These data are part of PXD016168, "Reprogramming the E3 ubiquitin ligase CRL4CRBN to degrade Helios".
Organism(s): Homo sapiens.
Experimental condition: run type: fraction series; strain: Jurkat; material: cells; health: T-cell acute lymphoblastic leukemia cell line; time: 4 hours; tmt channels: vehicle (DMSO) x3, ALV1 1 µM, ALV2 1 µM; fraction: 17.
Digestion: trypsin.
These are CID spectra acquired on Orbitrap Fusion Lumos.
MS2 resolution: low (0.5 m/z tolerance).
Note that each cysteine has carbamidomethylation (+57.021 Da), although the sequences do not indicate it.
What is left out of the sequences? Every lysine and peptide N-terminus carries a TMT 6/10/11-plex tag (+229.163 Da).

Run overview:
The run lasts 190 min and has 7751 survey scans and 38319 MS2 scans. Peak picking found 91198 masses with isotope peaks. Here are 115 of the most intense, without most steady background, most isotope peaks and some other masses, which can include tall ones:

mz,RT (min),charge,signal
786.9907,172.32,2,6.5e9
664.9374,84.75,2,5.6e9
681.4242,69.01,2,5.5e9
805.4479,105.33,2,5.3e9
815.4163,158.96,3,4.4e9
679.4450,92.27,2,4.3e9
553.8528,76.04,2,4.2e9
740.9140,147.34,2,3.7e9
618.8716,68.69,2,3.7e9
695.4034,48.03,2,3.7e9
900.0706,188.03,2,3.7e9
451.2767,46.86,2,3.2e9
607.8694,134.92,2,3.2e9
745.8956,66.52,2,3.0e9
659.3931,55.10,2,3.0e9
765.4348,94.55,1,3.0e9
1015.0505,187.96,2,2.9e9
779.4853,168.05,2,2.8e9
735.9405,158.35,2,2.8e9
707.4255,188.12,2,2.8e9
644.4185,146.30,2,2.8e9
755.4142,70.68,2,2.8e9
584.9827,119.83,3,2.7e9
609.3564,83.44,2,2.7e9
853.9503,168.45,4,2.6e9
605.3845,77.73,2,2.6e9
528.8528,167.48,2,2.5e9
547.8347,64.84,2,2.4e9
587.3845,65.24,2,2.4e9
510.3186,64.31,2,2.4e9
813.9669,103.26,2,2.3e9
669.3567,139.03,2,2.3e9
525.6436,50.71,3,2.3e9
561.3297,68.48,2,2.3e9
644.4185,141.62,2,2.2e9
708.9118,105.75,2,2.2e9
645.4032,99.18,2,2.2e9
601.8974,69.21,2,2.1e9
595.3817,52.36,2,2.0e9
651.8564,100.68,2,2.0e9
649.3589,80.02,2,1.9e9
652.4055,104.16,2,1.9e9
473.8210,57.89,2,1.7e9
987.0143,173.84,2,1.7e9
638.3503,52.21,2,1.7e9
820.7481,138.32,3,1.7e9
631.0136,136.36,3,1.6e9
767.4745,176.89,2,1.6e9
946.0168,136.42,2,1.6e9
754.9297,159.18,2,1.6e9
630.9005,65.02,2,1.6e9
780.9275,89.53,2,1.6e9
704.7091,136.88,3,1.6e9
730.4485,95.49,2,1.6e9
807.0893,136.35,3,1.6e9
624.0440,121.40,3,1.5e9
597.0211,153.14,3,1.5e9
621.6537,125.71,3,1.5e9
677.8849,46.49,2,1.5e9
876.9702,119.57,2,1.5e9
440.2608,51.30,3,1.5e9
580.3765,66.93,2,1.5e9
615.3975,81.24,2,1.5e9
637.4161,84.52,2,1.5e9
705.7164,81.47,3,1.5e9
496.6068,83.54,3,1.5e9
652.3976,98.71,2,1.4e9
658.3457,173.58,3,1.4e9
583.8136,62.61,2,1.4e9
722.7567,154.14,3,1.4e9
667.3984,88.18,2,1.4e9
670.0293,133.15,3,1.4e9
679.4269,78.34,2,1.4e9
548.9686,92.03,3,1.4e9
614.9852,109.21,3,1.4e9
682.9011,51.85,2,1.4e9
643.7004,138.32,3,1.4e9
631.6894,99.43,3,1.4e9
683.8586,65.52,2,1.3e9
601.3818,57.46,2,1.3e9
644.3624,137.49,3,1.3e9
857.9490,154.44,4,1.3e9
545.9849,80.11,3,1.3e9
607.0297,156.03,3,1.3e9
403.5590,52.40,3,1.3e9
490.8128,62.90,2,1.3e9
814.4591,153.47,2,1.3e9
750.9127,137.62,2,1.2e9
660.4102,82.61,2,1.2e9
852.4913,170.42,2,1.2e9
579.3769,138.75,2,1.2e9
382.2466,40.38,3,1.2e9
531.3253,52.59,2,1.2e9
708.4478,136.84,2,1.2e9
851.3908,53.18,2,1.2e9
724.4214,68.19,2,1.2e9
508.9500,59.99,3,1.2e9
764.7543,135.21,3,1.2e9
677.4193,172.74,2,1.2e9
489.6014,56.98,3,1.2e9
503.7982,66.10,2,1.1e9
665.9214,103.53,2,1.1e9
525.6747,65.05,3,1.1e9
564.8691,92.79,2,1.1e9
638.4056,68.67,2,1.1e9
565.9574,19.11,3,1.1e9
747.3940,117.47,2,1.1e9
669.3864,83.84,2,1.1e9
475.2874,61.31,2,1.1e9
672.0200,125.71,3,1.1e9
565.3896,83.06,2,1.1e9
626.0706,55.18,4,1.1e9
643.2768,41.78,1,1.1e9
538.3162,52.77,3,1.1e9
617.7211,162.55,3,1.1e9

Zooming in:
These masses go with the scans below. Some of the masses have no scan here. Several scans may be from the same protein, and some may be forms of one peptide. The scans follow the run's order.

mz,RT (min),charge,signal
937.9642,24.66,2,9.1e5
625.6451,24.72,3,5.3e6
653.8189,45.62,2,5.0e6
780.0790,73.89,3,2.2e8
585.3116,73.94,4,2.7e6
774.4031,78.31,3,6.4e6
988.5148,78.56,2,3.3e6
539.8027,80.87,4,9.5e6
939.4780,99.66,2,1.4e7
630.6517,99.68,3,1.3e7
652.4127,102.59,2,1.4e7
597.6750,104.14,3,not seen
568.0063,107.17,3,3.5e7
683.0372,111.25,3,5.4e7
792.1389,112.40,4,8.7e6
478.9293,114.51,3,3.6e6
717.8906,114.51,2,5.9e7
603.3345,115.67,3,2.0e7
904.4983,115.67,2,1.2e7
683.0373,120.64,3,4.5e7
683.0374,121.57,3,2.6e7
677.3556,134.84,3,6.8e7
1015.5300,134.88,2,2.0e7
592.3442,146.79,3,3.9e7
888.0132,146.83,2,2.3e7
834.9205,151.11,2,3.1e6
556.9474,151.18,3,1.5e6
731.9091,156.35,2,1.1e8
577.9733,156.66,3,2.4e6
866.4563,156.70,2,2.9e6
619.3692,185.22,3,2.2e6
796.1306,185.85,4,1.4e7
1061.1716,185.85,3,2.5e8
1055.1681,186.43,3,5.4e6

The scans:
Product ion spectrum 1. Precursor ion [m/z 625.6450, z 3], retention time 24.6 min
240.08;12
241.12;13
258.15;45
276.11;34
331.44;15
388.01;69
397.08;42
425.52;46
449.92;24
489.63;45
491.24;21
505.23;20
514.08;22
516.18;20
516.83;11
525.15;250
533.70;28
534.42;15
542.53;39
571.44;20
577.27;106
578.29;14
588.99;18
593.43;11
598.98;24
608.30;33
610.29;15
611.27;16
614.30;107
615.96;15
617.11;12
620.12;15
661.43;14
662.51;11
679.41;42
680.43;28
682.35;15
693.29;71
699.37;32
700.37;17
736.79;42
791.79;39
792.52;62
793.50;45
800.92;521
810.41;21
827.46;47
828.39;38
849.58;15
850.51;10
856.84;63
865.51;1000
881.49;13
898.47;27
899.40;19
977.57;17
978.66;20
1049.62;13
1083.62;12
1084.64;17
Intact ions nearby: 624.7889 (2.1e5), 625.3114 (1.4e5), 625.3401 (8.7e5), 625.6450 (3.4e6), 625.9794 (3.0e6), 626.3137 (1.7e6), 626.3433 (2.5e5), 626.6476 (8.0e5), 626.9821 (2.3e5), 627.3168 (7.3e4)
Annotation: {"y2 +EQ": 276.11, "y4 +SQ": 491.24, "y6 +AH": 699.37, "y7 +Q": 827.46, "y8 +A": 898.47, "y8²⁺": 449.92, "y9²⁺ +Q": 514.08, "y10²⁺ +G": 542.53, "y11²⁺ +L": 598.98, "b4": 679.41, "b5 +L": 792.52, "b7 +GQ": 977.57, "b8²⁺ +A": 525.15, "y2-H2O": 258.15, "y7-NH3": 810.41, "y6 13C": 700.37, "y8 13C": 899.40}
Best hit: YGQTLGQAQAHSQEQ
Estimated confidence: 99%
Source protein: Far upstream element-binding protein 3 (FUBP3, Q96I24)

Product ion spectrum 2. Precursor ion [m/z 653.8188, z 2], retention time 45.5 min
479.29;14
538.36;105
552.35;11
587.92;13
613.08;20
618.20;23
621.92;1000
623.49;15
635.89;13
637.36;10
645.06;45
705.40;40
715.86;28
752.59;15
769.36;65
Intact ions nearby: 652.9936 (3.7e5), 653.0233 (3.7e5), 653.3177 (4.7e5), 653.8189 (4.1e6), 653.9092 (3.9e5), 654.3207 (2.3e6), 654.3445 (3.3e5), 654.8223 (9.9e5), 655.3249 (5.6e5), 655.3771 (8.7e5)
Annotation: {"y4": 538.36, "b4": 769.36, "precursor-H2O²⁺": 645.06}
Best hit: NYM[Oxidation]DYLSR
Estimated confidence: 60%
Source protein: Exocyst complex component 1 (EXOC1, Q9NV70), if the peptide is right

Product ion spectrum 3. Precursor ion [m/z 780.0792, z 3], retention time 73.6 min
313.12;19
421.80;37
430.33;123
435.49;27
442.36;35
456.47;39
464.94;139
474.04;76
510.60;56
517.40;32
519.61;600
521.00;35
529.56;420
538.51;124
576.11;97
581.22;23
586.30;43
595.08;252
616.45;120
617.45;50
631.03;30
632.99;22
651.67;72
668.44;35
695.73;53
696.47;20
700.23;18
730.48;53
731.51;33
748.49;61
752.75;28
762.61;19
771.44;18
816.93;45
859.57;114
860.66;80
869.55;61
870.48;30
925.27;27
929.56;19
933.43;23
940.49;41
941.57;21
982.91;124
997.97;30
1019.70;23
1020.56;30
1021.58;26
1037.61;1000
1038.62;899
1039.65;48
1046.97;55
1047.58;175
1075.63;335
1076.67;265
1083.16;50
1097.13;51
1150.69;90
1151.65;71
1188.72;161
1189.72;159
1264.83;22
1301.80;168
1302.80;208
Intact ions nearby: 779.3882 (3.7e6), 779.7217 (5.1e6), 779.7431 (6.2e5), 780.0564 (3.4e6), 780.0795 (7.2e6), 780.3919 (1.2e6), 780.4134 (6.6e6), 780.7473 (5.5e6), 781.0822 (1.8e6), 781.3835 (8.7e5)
Annotation: {"y6": 668.44, "y8 +SN": 869.55, "y8²⁺": 435.49, "y9 +A": 940.49, "y10 +P": 1037.61, "y10²⁺": 519.61, "y11 +I": 1150.69, "y11²⁺": 576.11, "b3 +SSL": 517.40, "b4 +V": 616.45, "b5 +N": 730.48, "b6 +E": 859.57, "b6²⁺": 430.33, "b8 +SE": 1075.63, "b8²⁺": 538.51, "b9 +I": 1188.72, "b9²⁺": 595.08, "b10 +I": 1301.80, "b10²⁺": 651.67, "y10-NH3": 1020.56, "y13³⁺ or b7-H2O²⁺": 464.94, "b4 13C": 617.45, "b6 13C": 860.66, "y8 13C": 870.48, "y9 13C": 941.57, "b8 13C": 1076.67, "y11 13C": 1151.65}
Best hit: SSLVNESEIIPASNGHEVAR
Estimated confidence: 99%
Source protein: Lymphoid enhancer-binding factor 1 (LEF1, Q9UJU2)

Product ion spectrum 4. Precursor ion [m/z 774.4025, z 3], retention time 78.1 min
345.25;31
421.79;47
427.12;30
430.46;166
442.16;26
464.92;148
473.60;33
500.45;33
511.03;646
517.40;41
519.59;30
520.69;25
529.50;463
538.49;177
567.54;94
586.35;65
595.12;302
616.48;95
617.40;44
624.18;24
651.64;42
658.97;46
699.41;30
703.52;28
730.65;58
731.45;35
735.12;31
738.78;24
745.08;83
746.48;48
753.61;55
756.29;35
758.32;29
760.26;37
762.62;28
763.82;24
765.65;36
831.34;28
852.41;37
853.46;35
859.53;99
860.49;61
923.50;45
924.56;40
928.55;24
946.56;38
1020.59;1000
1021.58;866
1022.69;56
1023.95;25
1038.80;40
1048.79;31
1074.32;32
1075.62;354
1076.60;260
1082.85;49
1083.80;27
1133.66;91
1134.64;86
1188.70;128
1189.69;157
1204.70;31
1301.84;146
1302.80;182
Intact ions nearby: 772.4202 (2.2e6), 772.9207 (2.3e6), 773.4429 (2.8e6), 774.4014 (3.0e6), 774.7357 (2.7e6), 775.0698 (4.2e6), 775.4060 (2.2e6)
Against scan 3, this peptide measures about 17.03 Da lighter. Shared peaks include scan 3's b6, b6²⁺, b8, b8²⁺, b9, b9²⁺, b10 and b10²⁺. Shifted by that mass, divided by the ion's charge: that scan's y8 to 852.41, y9 to 923.50, y10 to 1020.59, y10²⁺ to 511.03, y11 to 1133.66.
Annotation: {"y3 +VAR": 345.25, "y8": 852.41, "y9 +A": 923.50, "y10 +P": 1020.59, "y10²⁺": 511.03, "y11 +I": 1133.66, "y11²⁺": 567.54, "b3 +SSL": 517.40, "b4 +V": 616.48, "b5 +N": 730.65, "b6 +E": 859.53, "b6²⁺": 430.46, "b7 +S": 946.56, "b8 +E": 1075.62, "b8²⁺": 538.49, "b9 +I": 1188.70, "b9²⁺": 595.12, "b10 +I": 1301.84, "b10²⁺": 651.64, "b18²⁺": 1038.80, "b19²⁺ +A": 1074.32, "b7-H2O": 928.55, "b4 13C": 617.40, "b6 13C": 860.49, "b8 13C": 1076.60}
Best hit: SSLVNESEIIPASN[Ammonia-loss]GHEVAR
Estimated confidence: 70%
Source protein: Lymphoid enhancer-binding factor 1 (LEF1, Q9UJU2), if the peptide is right

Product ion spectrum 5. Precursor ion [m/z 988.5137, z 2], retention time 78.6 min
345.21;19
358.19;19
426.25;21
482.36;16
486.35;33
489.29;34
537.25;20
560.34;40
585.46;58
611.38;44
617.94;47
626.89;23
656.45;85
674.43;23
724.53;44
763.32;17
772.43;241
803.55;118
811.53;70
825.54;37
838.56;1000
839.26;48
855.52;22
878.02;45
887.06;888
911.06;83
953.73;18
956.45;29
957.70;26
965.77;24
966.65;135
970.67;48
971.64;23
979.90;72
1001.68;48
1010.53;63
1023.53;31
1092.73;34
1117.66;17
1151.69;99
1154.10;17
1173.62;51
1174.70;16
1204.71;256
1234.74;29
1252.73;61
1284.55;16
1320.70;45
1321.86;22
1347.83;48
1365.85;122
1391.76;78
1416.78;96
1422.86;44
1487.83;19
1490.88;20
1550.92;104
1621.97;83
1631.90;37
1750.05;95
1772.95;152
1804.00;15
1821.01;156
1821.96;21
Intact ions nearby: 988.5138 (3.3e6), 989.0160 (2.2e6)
Annotation: {"y4": 426.25, "y6 +GQ": 611.38, "y7 +L": 724.53, "y8 +T": 825.54, "y10 +GQ": 1010.53, "y11 +Y": 1173.62, "y12 +F": 1320.70, "y13 +A": 1391.76, "b2 +QQ": 486.35, "b3 +V": 585.46, "b4 +A": 656.45, "b5 +F": 803.55, "b6 +Y": 966.65, "b7 +G": 1023.53, "b8 +Q": 1151.69, "b9 +T": 1252.73, "b10 +L": 1365.85, "b11 +G": 1422.86, "b12 +Q": 1550.92, "b13 +A": 1621.97, "b14 +Q": 1750.05, "b15 +A": 1821.01, "b9-H2O": 1234.74, "b10-H2O": 1347.83, "b15-NH3": 1804.00, "y11 13C": 1174.70, "y12 13C": 1321.86, "b15 13C": 1821.96}
Best hit: QQVAFYGQTLGQAQAH
Estimated confidence: 99%
Source protein: Far upstream element-binding protein 3 (FUBP3, Q96I24)

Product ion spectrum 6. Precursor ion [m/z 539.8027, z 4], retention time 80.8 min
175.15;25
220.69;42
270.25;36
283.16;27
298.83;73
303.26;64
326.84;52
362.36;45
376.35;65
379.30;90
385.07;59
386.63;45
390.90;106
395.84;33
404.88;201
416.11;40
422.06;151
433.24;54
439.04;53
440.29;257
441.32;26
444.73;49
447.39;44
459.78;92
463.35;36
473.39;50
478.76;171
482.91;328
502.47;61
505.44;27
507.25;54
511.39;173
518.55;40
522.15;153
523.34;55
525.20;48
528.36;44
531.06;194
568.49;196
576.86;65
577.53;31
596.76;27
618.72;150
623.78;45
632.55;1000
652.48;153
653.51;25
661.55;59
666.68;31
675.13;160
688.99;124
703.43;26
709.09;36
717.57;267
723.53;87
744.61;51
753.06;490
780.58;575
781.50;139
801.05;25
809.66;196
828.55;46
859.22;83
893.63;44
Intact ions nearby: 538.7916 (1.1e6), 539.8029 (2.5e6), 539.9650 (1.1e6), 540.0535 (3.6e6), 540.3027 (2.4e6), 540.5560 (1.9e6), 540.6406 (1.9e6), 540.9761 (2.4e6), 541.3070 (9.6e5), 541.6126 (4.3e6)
Annotation: {"y1 +R": 175.15, "y2 +Q": 303.26, "y3 +H": 440.29, "y4²⁺ +V": 270.25, "y5 +L": 652.48, "y6 +A": 723.53, "y7 +G": 780.58, "y7²⁺": 390.90, "y8 +L": 893.63, "y8²⁺": 447.39, "y10³⁺ +NQ": 379.30, "y13²⁺ +GVG": 675.13, "b3²⁺ +RPL": 298.83, "b5²⁺ +DD[Dehydrated]": 404.88, "b10²⁺": 632.55, "b11²⁺ +L": 688.99, "b12²⁺ +G": 717.57, "b13²⁺ +A": 753.06, "b14²⁺ +L": 809.66, "b15²⁺ +V": 859.22, "b16³⁺ +H": 618.72, "b7²⁺ or y14³⁺": 482.91, "y9²⁺ or b8²⁺": 511.39, "y3 13C": 441.32, "y5 13C": 653.51, "y7 13C": 781.50}
Best hit: RPLDD[Dehydrated]GVGNQLGALVHQR
Estimated confidence: 40%
Other candidates: RPLD[Dehydrated]DGVGNQLGALVHQR, 40%
The doubt is over which residue is modified.
Source protein: Far upstream element-binding protein 3 (FUBP3, Q96I24), if the peptide is right

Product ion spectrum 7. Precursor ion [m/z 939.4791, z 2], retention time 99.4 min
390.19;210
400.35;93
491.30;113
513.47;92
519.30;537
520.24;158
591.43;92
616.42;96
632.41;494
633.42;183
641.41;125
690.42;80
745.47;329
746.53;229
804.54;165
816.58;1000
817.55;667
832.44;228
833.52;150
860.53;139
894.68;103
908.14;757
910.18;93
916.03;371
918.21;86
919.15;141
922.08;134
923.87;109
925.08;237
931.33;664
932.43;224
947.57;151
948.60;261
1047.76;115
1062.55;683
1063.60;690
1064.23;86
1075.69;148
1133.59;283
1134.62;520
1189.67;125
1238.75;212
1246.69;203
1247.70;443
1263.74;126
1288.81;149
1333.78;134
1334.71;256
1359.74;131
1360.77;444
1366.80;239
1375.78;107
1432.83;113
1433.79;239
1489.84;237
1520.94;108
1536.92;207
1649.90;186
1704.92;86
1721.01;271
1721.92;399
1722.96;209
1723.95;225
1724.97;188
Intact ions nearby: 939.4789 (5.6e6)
Annotation: {"y6": 616.42, "y8 +SL": 816.58, "y11 +SDD": 1133.59, "y12 +L": 1246.69, "y13 +L": 1359.74, "b1 +C": 390.19, "b2 +E": 519.30, "b3 +L": 632.41, "b4 +L": 745.47, "b5 +S": 832.44, "b6 +D": 947.57, "b7 +D": 1062.55, "b10 +SLA": 1333.78, "b11 +V": 1432.83, "a2": 491.30, "a5": 804.54, "b2 13C": 520.24, "b3 13C": 633.42, "y8 13C": 817.55, "b5 13C": 833.52}
Best hit: CELLSDDSLAVSSPR
Estimated confidence: 99%
Source protein: Acylamino-acid-releasing enzyme (APEH, P13798)

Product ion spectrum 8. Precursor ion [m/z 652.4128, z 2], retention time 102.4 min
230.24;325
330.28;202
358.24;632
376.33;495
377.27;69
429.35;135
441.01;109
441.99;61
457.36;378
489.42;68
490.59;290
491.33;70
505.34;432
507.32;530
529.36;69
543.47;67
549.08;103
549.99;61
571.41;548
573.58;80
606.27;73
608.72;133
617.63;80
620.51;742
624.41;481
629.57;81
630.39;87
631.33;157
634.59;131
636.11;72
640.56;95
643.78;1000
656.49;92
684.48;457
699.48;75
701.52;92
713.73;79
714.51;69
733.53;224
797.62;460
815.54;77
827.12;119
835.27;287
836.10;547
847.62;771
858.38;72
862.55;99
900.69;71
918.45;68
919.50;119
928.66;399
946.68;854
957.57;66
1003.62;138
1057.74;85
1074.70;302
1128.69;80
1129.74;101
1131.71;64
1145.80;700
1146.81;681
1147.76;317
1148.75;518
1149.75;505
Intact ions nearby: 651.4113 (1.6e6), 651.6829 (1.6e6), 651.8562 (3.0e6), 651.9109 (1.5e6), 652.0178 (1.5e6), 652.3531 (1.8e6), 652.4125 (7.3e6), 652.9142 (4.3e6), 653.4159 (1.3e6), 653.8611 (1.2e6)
Annotation: {"y1 +K": 376.33, "y2 +M": 507.32, "y3 +L": 620.51, "y4 +I": 733.53, "y5 +N": 847.62, "y6 +V": 946.68, "b1 +Q": 358.24, "b2 +V": 457.36, "b3 +N": 571.41, "b4 +I": 684.48, "b5 +L": 797.62, "b6 +M": 928.66, "y2-H2O": 489.42, "a1": 330.28, "a2": 429.35, "a3": 543.47, "a4": 656.49, "a6": 900.69, "precursor-H2O²⁺": 643.78, "y1 13C": 377.27}
Best hit: QVNILMK
Estimated confidence: 99%
Source protein: Exocyst complex component 1 (EXOC1, Q9NV70)

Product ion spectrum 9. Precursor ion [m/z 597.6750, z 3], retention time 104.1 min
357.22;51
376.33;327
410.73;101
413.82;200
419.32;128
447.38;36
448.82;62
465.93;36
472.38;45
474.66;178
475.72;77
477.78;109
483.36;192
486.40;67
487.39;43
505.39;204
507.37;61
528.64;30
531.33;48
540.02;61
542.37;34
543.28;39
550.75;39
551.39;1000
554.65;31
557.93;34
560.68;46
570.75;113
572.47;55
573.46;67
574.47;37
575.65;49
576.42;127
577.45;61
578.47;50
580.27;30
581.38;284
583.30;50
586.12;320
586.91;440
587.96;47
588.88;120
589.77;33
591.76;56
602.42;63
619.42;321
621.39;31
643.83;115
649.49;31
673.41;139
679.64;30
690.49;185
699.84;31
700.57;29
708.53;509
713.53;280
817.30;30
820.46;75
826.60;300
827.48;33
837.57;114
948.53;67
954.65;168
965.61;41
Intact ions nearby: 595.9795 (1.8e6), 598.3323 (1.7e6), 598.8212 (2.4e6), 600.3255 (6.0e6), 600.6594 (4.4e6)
Annotation: {"y1 +K": 376.33, "y2 +E": 505.39, "y3 +N": 619.42, "y4 +A": 690.49, "y5 +M[Oxidation]": 837.57, "y5²⁺": 419.32, "y6 +Q": 965.61, "y6²⁺": 483.36, "y7²⁺ +L": 540.02, "b2 +EI": 472.38, "b4 +QL": 713.53, "b5 +L": 826.60, "b5²⁺": 413.82, "b6 +Q": 954.65, "b6²⁺": 477.78, "b7²⁺ +M[Oxidation]": 551.39, "b8²⁺ +A": 586.91, "b9²⁺ +N": 643.83, "b10²⁺ +E": 708.53, "y3-NH3": 602.42, "y4-NH3": 673.41, "a3": 572.47, "b5 13C": 827.48}
Best hit: EIQLLQM[Oxidation]ANEK
Estimated confidence: 99%
Source protein: TBC1 domain family member 24 (TBC1D24, Q9ULP9)

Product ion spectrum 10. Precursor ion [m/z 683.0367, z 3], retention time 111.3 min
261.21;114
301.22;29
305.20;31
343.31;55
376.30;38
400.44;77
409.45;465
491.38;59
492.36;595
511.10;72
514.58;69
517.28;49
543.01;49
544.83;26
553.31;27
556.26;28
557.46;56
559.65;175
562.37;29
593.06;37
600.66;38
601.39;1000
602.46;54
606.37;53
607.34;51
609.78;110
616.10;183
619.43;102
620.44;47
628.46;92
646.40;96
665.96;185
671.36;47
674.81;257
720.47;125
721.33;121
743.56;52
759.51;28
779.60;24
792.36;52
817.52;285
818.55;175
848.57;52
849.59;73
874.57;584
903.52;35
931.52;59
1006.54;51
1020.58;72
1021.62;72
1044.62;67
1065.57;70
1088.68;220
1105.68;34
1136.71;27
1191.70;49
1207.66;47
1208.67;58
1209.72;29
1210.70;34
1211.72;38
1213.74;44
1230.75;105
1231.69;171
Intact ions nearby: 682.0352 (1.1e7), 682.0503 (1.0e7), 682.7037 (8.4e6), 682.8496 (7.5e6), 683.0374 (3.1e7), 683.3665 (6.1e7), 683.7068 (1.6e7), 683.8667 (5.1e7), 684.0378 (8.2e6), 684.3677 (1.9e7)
Annotation: {"y1 +K": 376.30, "y2 +D": 491.38, "y3 +A": 562.37, "y4 +G": 619.43, "y6 +PT": 817.52, "y6²⁺": 409.45, "y8²⁺ +PL": 514.58, "y9²⁺ +G": 543.01, "b5": 848.57, "b7 +DG": 1020.58, "b8²⁺ +P": 559.65, "b9 +L": 1230.75, "b9²⁺": 616.10, "b12²⁺ +PTG": 743.56, "y4-H2O": 601.39, "y5 or b4": 720.47, "y4 13C": 620.44, "y6 13C": 818.55}
Best hit: M[Oxidation]VMIQDGPLPTGADK
Estimated confidence: 70%
Other candidates: MVM[Oxidation]IQDGPLPTGADK, 30%
The doubt is over which residue is modified.
Source protein: Far upstream element-binding protein 3 (FUBP3, Q96I24)

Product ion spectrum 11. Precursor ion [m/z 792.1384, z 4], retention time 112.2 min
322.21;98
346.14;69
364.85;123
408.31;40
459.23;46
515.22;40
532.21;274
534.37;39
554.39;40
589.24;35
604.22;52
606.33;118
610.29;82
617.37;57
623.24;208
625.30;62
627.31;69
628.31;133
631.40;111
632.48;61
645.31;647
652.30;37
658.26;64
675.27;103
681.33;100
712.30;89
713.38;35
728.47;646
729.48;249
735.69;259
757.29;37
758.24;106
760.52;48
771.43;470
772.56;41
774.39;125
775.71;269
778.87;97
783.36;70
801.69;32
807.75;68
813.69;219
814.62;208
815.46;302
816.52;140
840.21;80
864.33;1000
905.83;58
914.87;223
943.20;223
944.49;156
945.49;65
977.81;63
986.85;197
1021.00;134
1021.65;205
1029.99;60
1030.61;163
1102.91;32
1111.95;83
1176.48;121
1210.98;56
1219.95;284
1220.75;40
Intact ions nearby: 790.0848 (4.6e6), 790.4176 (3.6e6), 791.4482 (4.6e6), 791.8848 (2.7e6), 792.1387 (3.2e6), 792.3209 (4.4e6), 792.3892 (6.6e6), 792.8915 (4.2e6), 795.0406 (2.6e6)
Annotation: {"y2 +FR": 322.21, "y4 +PD": 534.37, "y5 +P": 631.40, "y7 +SP": 815.46, "y7²⁺": 408.31, "y8 +E": 944.49, "y9²⁺ +Y": 554.39, "y21³⁺": 813.69, "b11²⁺": 758.24, "b13²⁺ +LV": 864.33, "b14²⁺ +T": 914.87, "b15²⁺ +G": 943.20, "b16²⁺ +S": 986.85, "b17²⁺ +S": 1029.99, "b18²⁺ +Y": 1111.95, "y6²⁺ or b5²⁺": 364.85, "y6 or b5": 728.47, "b19²⁺ or y10-H2O": 1176.48, "b20²⁺ or y21²⁺": 1219.95, "y5 13C": 632.48, "y7 13C": 816.52, "y8 13C": 945.49}
Best hit: GQVTLYEHNNELVTGSSYESPPPDFR
Estimated confidence: 99%
Source protein: Aladin (AAAS, Q9NRG9)

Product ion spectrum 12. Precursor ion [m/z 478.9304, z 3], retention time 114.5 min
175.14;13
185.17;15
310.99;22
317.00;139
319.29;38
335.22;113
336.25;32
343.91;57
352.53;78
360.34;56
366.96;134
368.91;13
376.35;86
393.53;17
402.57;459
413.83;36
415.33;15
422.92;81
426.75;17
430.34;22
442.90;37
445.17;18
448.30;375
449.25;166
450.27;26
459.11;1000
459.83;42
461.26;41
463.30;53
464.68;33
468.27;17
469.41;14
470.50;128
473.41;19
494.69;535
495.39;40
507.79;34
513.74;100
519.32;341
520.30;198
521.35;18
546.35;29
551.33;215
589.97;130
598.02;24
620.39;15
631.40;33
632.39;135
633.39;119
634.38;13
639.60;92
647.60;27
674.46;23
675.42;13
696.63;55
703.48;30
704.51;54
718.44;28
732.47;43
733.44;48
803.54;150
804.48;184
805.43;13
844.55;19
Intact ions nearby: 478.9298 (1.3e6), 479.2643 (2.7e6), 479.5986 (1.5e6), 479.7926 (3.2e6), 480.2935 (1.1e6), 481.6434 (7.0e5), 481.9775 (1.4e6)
Annotation: {"y2 +CR": 335.22, "y3 +L": 448.30, "y4 +A": 519.32, "y5 +L": 632.39, "y5²⁺": 317.00, "y6 +A": 703.48, "b4": 546.35, "b5 +W": 732.47, "b5²⁺": 366.96, "b6 +A": 803.54, "b6²⁺": 402.57, "b7²⁺ +L": 459.11, "b8²⁺ +A": 494.69, "y3-H2O": 430.34, "a3": 461.26}
Best hit: TASGWALALCR
Estimated confidence: 99%
Source protein: Aladin (AAAS, Q9NRG9)

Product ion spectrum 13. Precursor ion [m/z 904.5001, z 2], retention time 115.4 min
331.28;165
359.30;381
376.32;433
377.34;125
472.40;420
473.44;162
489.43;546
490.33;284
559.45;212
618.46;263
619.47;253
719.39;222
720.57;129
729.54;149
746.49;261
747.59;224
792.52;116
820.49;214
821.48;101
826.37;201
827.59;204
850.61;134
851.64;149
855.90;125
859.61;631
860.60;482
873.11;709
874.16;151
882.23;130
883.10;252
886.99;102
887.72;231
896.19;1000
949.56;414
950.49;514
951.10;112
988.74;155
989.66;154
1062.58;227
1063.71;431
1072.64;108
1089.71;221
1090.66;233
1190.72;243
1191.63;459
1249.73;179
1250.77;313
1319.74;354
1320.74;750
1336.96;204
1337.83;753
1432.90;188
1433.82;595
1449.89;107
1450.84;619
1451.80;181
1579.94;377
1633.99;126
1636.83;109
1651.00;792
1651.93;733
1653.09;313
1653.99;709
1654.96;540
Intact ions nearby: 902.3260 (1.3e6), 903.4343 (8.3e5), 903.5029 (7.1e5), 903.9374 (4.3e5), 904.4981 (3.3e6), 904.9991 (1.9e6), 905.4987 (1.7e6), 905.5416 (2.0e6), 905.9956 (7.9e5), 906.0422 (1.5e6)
Annotation: {"y1 +K": 376.32, "y2 +L": 489.43, "y3 +E": 618.46, "y4 +Q": 746.49, "y5 +L": 859.61, "y6 +E": 988.74, "y7 +T": 1089.71, "y8 +C": 1249.73, "y10 +LS": 1449.89, "b1 +E": 359.30, "b2 +L": 472.40, "b3 +S": 559.45, "b4 +C": 719.39, "b5 +T": 820.49, "b6 +E": 949.56, "b7 +L": 1062.58, "b8 +Q": 1190.72, "b9 +E": 1319.74, "y4-NH3": 729.54, "y7-NH3": 1072.64, "a1": 331.28, "a5": 792.52, "b10 or y10-NH3": 1432.90, "y1 13C": 377.34, "b2 13C": 473.44, "b4 13C": 720.57, "b5 13C": 821.48}
Best hit: ELSCTELQELK
Estimated confidence: 99%
Source protein: TBC1 domain family member 24 (TBC1D24, Q9ULP9)

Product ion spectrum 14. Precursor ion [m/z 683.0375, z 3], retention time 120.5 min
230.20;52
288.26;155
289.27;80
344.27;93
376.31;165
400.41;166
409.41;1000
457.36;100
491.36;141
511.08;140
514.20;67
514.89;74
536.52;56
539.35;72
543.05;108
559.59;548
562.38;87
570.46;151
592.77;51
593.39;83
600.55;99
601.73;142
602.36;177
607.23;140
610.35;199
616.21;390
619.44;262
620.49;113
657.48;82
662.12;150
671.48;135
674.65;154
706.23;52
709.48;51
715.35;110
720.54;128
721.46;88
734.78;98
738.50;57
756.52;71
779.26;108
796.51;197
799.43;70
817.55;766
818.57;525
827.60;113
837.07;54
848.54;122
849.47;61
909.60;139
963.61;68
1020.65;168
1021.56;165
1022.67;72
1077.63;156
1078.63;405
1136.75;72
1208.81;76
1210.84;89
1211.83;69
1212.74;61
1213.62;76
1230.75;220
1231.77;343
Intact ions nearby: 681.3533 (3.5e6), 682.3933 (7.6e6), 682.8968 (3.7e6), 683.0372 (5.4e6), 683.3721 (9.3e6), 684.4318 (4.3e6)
Annotation: {"y1 +K": 376.31, "y2 +D": 491.36, "y3 +A": 562.38, "y4 +G": 619.44, "y6 +PT": 817.55, "y6²⁺": 409.41, "y9²⁺ +GPL": 543.05, "y10²⁺ +D": 600.55, "b5": 848.54, "b6 +D": 963.61, "b7 +G": 1020.65, "b7²⁺": 511.08, "b8²⁺ +P": 559.59, "b9 +L": 1230.75, "b9²⁺": 616.21, "b11²⁺ +PT": 715.35, "b13²⁺ +GA": 779.26, "y4-NH3": 602.36, "y6-H2O": 799.43, "b9-NH3": 1213.62, "b14-H2O²⁺": 827.60, "y5 or b4": 720.54, "y4 13C": 620.49, "b5 13C": 849.47}
Best hit: MVM[Oxidation]IQDGPLPTGADK
Estimated confidence: 50%
Other candidates: M[Oxidation]VMIQDGPLPTGADK, 45%
The doubt is over which residue is modified.
Source protein: Far upstream element-binding protein 3 (FUBP3, Q96I24)

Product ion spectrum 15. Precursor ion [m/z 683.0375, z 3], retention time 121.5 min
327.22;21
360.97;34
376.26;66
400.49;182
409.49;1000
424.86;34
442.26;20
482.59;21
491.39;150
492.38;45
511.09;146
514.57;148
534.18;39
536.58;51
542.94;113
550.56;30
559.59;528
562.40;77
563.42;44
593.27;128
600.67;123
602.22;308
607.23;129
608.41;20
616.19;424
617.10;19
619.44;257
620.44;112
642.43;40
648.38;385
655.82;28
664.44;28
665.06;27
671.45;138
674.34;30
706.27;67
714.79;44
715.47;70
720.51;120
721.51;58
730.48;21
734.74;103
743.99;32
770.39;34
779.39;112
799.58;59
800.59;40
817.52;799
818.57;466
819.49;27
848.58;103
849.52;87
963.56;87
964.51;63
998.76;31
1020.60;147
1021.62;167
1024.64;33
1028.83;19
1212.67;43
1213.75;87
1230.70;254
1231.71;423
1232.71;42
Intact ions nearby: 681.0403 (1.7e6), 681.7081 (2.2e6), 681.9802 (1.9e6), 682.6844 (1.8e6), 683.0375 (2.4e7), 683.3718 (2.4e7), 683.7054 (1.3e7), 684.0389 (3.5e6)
Annotation: {"y1 +K": 376.26, "y2 +D": 491.39, "y3 +A": 562.40, "y4 +G": 619.44, "y6 +PT": 817.52, "y6²⁺": 409.49, "y8²⁺ +PL": 514.57, "y9²⁺ +G": 542.94, "y10²⁺ +D": 600.67, "b5": 848.58, "b6 +D": 963.56, "b7 +G": 1020.60, "b7²⁺": 511.09, "b8²⁺ +P": 559.59, "b9 +L": 1230.70, "b9²⁺": 616.19, "b13²⁺": 779.39, "y6-H2O": 799.58, "b9-H2O": 1212.67, "b12-H2O²⁺": 734.74, "y5 or b4": 720.51, "y2 13C": 492.38, "y4 13C": 620.44, "y6 13C": 818.57, "b6 13C": 964.51}
Best hit: M[Oxidation]VMIQDGPLPTGADK
Estimated confidence: 55%
Other candidates: MVM[Oxidation]IQDGPLPTGADK, 45%
The doubt is over which residue is modified.
Source protein: Far upstream element-binding protein 3 (FUBP3, Q96I24)

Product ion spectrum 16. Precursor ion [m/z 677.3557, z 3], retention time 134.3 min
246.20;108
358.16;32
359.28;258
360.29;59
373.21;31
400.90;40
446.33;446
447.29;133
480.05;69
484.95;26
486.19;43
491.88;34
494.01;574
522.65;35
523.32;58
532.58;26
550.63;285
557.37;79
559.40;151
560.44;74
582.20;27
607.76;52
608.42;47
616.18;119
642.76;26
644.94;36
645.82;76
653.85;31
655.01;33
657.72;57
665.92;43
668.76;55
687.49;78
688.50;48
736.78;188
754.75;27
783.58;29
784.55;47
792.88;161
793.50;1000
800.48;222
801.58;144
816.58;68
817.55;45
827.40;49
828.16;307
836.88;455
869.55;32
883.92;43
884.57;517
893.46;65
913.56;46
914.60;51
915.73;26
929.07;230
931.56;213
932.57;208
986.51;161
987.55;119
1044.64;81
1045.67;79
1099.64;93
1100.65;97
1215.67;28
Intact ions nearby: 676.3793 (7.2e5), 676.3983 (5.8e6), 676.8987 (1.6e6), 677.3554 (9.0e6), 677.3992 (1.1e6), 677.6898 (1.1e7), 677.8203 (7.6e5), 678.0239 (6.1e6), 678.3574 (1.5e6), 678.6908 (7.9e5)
Annotation: {"y2 +AR": 246.20, "y3 +I": 359.28, "y4 +S": 446.33, "y5 +L": 559.40, "y6 +Q": 687.49, "y7 +E": 816.58, "y8 +D": 931.56, "y9 +L": 1044.64, "y10²⁺ +W": 616.18, "b1 +Q": 358.16, "b3 +AQ": 557.37, "b5 +DQ": 800.48, "b6 +W": 986.51, "b6²⁺": 494.01, "b7 +L": 1099.64, "b7²⁺": 550.63, "y8-H2O": 913.56, "y14²⁺ or b12²⁺": 836.88, "y3 13C": 360.29, "y4 13C": 447.29, "y5 13C": 560.44, "y7 13C": 817.55, "b6 13C": 987.55}
Best hit: QAQDQWLDEQLSIAR
Estimated confidence: 99%
Source protein: Serine/threonine-protein phosphatase CPPED1 (CPPED1, Q9BRF8)

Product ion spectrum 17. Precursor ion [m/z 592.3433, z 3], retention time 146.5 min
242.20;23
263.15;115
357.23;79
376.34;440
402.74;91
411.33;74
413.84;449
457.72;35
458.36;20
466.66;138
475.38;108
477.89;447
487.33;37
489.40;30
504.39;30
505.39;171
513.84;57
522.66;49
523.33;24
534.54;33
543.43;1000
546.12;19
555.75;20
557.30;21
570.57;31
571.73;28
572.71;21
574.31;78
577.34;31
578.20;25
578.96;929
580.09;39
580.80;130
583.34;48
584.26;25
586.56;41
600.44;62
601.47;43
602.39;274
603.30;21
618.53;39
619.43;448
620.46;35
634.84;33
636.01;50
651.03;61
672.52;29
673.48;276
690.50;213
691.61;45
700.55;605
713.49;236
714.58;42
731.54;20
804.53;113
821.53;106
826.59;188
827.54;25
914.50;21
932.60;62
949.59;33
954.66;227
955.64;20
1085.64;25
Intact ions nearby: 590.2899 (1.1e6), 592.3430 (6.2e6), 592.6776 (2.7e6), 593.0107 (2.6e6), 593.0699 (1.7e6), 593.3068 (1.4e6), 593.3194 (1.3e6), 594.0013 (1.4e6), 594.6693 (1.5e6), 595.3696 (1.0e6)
Against scan 9, the neutral mass is about 16.00 Da lighter. Recurring here: that scan's b5, b5²⁺, b6, b6²⁺, y1, y2, y3 and y4. Shifted by that mass, divided by the ion's charge: scan 9's b7²⁺ to 543.43, b8²⁺ to 578.96, b9²⁺ to 636.01, b10²⁺ to 700.55, y5 to 821.53.
Annotation: {"y1 +K": 376.34, "y2 +E": 505.39, "y3 +N": 619.43, "y4 +A": 690.50, "y5 +M": 821.53, "y5²⁺": 411.33, "y6 +Q": 949.59, "y6²⁺": 475.38, "b3 +EIQ": 600.44, "b4 +L": 713.49, "b5 +L": 826.59, "b5²⁺": 413.84, "b6 +Q": 954.66, "b6²⁺": 477.89, "b7 +M": 1085.64, "b7²⁺": 543.43, "b8²⁺ +A": 578.96, "b9²⁺ +N": 636.01, "b10²⁺ +E": 700.55, "y2-H2O": 487.33, "y3-NH3": 602.39, "y4-H2O": 672.52, "y4-NH3": 673.48, "y5-NH3": 804.53, "y3-NH3 13C": 603.30, "y3 13C": 620.46, "y4 13C": 691.61, "b4 13C": 714.58, "b5 13C": 827.54, "b6 13C": 955.64}
Best hit: EIQLLQMANEK
Estimated confidence: 99%
Source protein: TBC1 domain family member 24 (TBC1D24, Q9ULP9)

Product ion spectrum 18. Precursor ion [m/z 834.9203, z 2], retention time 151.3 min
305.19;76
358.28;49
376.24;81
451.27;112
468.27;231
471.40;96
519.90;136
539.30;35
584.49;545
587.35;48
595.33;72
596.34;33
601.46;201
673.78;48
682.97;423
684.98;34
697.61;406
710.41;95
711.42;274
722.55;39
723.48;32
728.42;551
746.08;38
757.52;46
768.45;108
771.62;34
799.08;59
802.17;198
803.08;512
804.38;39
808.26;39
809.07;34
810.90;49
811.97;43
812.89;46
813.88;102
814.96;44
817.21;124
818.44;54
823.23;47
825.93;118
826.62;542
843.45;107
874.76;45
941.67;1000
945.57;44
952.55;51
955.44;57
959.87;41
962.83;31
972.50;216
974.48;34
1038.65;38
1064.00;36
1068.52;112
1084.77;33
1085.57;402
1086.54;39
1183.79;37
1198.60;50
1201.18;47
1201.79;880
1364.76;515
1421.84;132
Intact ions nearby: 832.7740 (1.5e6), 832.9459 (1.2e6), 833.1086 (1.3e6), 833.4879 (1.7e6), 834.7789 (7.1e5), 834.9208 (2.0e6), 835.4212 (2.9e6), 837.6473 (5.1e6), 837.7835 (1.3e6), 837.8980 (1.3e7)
Annotation: {"y3 +GND": 305.19, "y4 +Y": 468.27, "y6 +PY": 728.42, "y7 +D": 843.45, "y8 +E": 972.50, "y9 +I": 1085.57, "y10 +I": 1198.60, "b1 +Q": 358.28, "b2 +L": 471.40, "b3 +I": 584.49, "b4 +I": 697.61, "b6 +ED": 941.67, "b7 +P": 1038.65, "b8 +Y": 1201.79, "b9 +Y": 1364.76, "b10 +G": 1421.84, "y4-NH3": 451.27, "y6-H2O": 710.41, "y6-NH3": 711.42, "y8-NH3": 955.44, "y9-NH3": 1068.52, "b8-H2O": 1183.79, "precursor-H2O²⁺": 825.93, "y9 13C": 1086.54}
Best hit: QLIIEDPYYGND
Estimated confidence: 99%
Source protein: Low molecular weight phosphotyrosine protein phosphatase (ACP1, P24666)

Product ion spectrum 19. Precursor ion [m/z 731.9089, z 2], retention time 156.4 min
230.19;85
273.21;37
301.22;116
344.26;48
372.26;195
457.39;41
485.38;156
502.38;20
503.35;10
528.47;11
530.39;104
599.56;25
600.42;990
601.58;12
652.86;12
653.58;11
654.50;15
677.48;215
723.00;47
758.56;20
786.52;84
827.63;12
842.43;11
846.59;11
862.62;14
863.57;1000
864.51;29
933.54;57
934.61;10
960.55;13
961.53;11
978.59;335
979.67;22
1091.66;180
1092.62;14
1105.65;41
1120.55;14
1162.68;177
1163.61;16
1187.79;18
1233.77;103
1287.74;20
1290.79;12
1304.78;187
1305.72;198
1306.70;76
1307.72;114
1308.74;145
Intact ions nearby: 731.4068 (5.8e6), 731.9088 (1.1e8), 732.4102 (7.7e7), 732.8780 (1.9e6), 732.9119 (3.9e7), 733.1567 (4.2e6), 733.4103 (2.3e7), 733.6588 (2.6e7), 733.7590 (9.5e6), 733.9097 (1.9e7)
Annotation: none made
Best hit: none found

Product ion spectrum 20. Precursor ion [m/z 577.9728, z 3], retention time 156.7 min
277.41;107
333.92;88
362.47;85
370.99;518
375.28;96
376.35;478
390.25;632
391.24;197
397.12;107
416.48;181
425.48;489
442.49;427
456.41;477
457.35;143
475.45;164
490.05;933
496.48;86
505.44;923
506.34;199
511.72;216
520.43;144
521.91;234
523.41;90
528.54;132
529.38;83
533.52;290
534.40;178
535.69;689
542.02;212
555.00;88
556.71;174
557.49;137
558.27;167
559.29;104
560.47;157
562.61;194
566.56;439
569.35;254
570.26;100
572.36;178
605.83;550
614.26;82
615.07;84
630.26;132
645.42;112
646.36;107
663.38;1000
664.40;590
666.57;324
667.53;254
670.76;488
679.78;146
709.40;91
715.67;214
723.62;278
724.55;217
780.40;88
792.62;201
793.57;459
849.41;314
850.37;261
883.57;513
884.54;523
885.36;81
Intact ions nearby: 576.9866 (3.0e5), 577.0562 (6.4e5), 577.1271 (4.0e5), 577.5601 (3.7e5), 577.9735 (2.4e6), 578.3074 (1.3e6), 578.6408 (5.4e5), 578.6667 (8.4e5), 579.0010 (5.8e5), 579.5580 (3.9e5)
Annotation: {"y3 +SQR": 390.25, "y6 +SAD": 663.38, "y7 +W": 849.41, "y7²⁺": 425.48, "b2 +LL": 456.41, "b4 +PL": 666.57, "b5 +G": 723.62, "b6 +C": 883.57, "b6²⁺": 442.49, "b7²⁺ +W": 535.69, "b11²⁺": 715.67, "y8²⁺ or y4": 505.44, "precursor-H2O³⁺": 572.36, "y3 13C": 391.24, "b2 13C": 457.35}
Best hit: LLPLGCWSADSQR
Estimated confidence: 99%
Source protein: Acylamino-acid-releasing enzyme (APEH, P13798)

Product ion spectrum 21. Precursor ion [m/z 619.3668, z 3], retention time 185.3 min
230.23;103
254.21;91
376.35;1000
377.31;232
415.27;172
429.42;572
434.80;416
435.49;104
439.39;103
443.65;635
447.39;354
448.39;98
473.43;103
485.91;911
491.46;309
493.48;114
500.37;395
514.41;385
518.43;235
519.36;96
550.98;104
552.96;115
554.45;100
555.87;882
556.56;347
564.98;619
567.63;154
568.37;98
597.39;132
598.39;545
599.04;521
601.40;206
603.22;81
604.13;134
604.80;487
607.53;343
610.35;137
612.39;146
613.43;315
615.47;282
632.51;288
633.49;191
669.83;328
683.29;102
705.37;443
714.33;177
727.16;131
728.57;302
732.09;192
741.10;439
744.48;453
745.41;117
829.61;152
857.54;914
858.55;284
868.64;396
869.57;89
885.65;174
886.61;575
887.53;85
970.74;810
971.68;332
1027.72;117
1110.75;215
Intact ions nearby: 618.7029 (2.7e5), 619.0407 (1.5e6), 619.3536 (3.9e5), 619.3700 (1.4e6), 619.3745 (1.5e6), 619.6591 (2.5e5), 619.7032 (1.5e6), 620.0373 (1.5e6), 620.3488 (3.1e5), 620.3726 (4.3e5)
Annotation: none made
Best hit: not identified

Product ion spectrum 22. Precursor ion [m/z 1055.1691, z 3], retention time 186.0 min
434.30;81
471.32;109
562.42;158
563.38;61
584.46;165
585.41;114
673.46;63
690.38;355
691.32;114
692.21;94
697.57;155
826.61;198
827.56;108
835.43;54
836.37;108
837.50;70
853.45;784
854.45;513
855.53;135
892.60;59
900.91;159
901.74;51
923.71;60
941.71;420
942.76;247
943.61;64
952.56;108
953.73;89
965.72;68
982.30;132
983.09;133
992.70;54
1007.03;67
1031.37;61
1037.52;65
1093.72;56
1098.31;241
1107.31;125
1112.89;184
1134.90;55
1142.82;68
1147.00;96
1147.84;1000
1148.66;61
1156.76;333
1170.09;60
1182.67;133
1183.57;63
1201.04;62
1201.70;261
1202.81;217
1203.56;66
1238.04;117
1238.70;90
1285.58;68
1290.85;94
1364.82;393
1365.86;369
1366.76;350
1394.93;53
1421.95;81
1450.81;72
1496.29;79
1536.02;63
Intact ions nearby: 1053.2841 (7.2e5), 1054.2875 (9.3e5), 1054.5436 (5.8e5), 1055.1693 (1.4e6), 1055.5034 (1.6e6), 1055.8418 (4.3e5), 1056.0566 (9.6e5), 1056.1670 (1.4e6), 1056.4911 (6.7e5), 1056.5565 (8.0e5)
Annotation: {"y3 +CVR": 434.30, "y4 +Q": 562.42, "y5 +Q": 690.38, "y6 +Y": 853.45, "y7 +V": 952.56, "y9 +ET": 1182.67, "y16²⁺": 982.30, "y21²⁺": 1290.85, "b2 +QL": 471.32, "b3 +I": 584.46, "b4 +I": 697.57, "b5 +E": 826.61, "b6 +D": 941.71, "b8 +PY": 1201.70, "b9 +Y": 1364.82, "b10 +G": 1421.95, "b11 +N": 1536.02, "b19²⁺": 1238.04, "y5-NH3": 673.46, "y6-H2O": 835.43, "y6-NH3": 836.37, "b6-H2O": 923.71, "y4 13C": 563.38, "y5 13C": 691.32, "b5 13C": 827.56, "y6-NH3 13C": 837.50, "y6 13C": 854.45, "b6 13C": 942.76, "y9 13C": 1183.57, "b8 13C": 1202.81}
Best hit: QLIIEDPYYGNDSD[Dehydrated]FETVYQQCVR
Estimated confidence: 30%
Other candidates: QLIIEDPYYGND[Dehydrated]SDFETVYQQCVR, 30%; QLIIEDPYYGNDS[Dehydrated]DFETVYQQCVR, 15%; QLIIEDPYYGNDSDFET[Dehydrated]VYQQCVR, 5%
The doubt is over which residue is modified.
Source protein: Low molecular weight phosphotyrosine protein phosphatase (ACP1, P24666)

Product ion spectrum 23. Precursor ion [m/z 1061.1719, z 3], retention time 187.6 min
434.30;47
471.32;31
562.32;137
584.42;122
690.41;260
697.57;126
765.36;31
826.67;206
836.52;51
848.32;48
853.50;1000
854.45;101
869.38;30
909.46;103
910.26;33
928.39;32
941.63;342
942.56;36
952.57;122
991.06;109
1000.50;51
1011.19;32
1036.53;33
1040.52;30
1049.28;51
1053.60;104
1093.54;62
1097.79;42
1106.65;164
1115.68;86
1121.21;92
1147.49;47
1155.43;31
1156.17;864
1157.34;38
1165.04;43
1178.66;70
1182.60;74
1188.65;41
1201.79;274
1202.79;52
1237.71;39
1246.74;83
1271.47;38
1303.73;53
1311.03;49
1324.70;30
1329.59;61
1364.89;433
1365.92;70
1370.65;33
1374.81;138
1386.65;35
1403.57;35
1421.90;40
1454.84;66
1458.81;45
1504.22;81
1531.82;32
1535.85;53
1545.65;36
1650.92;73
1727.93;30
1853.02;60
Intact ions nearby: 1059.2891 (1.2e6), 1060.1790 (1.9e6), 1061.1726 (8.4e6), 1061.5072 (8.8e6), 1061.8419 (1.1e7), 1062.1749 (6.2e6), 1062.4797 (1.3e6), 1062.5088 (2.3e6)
Relative to scan 18, this peptide measures about 1512.67 Da heavier. Shared peaks include that scan's b2, b3, b4, b6, b8, b9 and b10.
Annotation: {"y3 +CVR": 434.30, "y4 +Q": 562.32, "y5 +Q": 690.41, "y6 +Y": 853.50, "y7 +V": 952.57, "y8 +T": 1053.60, "y9 +E": 1182.60, "y10 +F": 1329.59, "y12 +SD": 1531.82, "y15²⁺ +GND": 909.46, "y16²⁺ +Y": 991.06, "y18²⁺ +PY": 1121.21, "y19²⁺ +D": 1178.66, "b2 +QL": 471.32, "b3 +I": 584.42, "b4 +I": 697.57, "b5 +E": 826.67, "b6 +D": 941.63, "b8 +PY": 1201.79, "b9 +Y": 1364.89, "b10 +G": 1421.90, "b11 +N": 1535.85, "b12 +D": 1650.92, "b14 +SD": 1853.02, "b15²⁺ +F": 1000.50, "b17²⁺ +ET": 1115.68, "b18²⁺ +V": 1165.04, "b19²⁺ +Y": 1246.74, "b21²⁺ +QQ": 1374.81, "b22²⁺ +C": 1454.84, "b23²⁺ +V": 1504.22, "y6-NH3": 836.52, "y8-NH3": 1036.53, "b17-H2O²⁺": 1106.65, "b18-H2O²⁺": 1156.17, "b19-H2O²⁺": 1237.71, "y6 13C": 854.45, "b6 13C": 942.56, "b8 13C": 1202.79, "b9 13C": 1365.92}
Best hit: QLIIEDPYYGNDSDFETVYQQCVR
Estimated confidence: 99%
Source protein: Low molecular weight phosphotyrosine protein phosphatase (ACP1, P24666)

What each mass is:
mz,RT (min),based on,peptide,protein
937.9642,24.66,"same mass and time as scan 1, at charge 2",YGQTLGQAQAHSQEQ,FUBP3
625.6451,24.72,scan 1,YGQTLGQAQAHSQEQ,FUBP3
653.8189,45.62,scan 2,NYM[Oxidation]DYLSR (uncertain),"EXOC1, if the peptide is right"
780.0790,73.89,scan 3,SSLVNESEIIPASNGHEVAR,LEF1
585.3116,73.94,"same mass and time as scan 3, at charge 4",SSLVNESEIIPASNGHEVAR,LEF1
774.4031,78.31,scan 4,SSLVNESEIIPASN[Ammonia-loss]GHEVAR (uncertain),"LEF1, if the peptide is right"
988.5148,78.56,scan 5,QQVAFYGQTLGQAQAH,FUBP3
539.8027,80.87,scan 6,RPLDD[Dehydrated]GVGNQLGALVHQR (only a guess),"FUBP3, if the peptide is right"
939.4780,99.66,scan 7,CELLSDDSLAVSSPR,APEH
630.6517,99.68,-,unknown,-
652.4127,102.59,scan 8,QVNILMK,EXOC1
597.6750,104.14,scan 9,EIQLLQM[Oxidation]ANEK,TBC1D24
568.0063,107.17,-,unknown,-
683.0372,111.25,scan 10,M[Oxidation]VMIQDGPLPTGADK (site uncertain),FUBP3
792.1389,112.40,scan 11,GQVTLYEHNNELVTGSSYESPPPDFR,AAAS
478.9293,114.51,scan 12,TASGWALALCR,AAAS
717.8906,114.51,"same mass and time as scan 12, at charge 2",TASGWALALCR,AAAS
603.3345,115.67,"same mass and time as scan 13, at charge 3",ELSCTELQELK,TBC1D24
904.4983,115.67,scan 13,ELSCTELQELK,TBC1D24
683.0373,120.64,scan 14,MVM[Oxidation]IQDGPLPTGADK (site uncertain),FUBP3
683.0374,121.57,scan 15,M[Oxidation]VMIQDGPLPTGADK (site uncertain),FUBP3
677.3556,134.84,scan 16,QAQDQWLDEQLSIAR,CPPED1
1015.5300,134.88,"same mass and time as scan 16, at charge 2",QAQDQWLDEQLSIAR,CPPED1
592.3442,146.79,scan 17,EIQLLQMANEK,TBC1D24
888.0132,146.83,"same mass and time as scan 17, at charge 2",EIQLLQMANEK,TBC1D24
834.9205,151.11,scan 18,QLIIEDPYYGND,ACP1
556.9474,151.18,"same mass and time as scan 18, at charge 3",QLIIEDPYYGND,ACP1
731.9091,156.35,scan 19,unknown,-
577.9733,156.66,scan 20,LLPLGCWSADSQR,APEH
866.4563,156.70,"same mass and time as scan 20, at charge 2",LLPLGCWSADSQR,APEH
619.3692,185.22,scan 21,unknown,-
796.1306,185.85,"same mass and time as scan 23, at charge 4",QLIIEDPYYGNDSDFETVYQQCVR,ACP1
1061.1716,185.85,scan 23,QLIIEDPYYGNDSDFETVYQQCVR,ACP1
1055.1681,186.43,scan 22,QLIIEDPYYGNDSD[Dehydrated]FETVYQQCVR (site uncertain),ACP1

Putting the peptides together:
- Scans 1, 5, 10, 14 and 15: 3 peptides of Far upstream element-binding protein 3 (FUBP3, Q96I24). These scans cover residues 196-210 and 553-572 of its 572 residues. Scan 6 may belong here too.
- Scans 7 and 20: 2 peptides of Acylamino-acid-releasing enzyme (APEH, P13798). These scans cover residues 292-306 and 363-375 of its 732 residues.
- Scans 9, 13 and 17: 2 peptides of TBC1 domain family member 24 (TBC1D24, Q9ULP9). These scans cover residues 26-36 and 299-309 of its 559 residues.
- Scans 11 and 12: 2 peptides of Aladin (AAAS, Q9NRG9). These scans cover residues 14-39 and 109-119 of its 546 residues.
- Scans 18, 22 and 23: 2 peptides of Low molecular weight phosphotyrosine protein phosphatase (ACP1, P24666). These scans cover residues 125-148 of its 158 residues.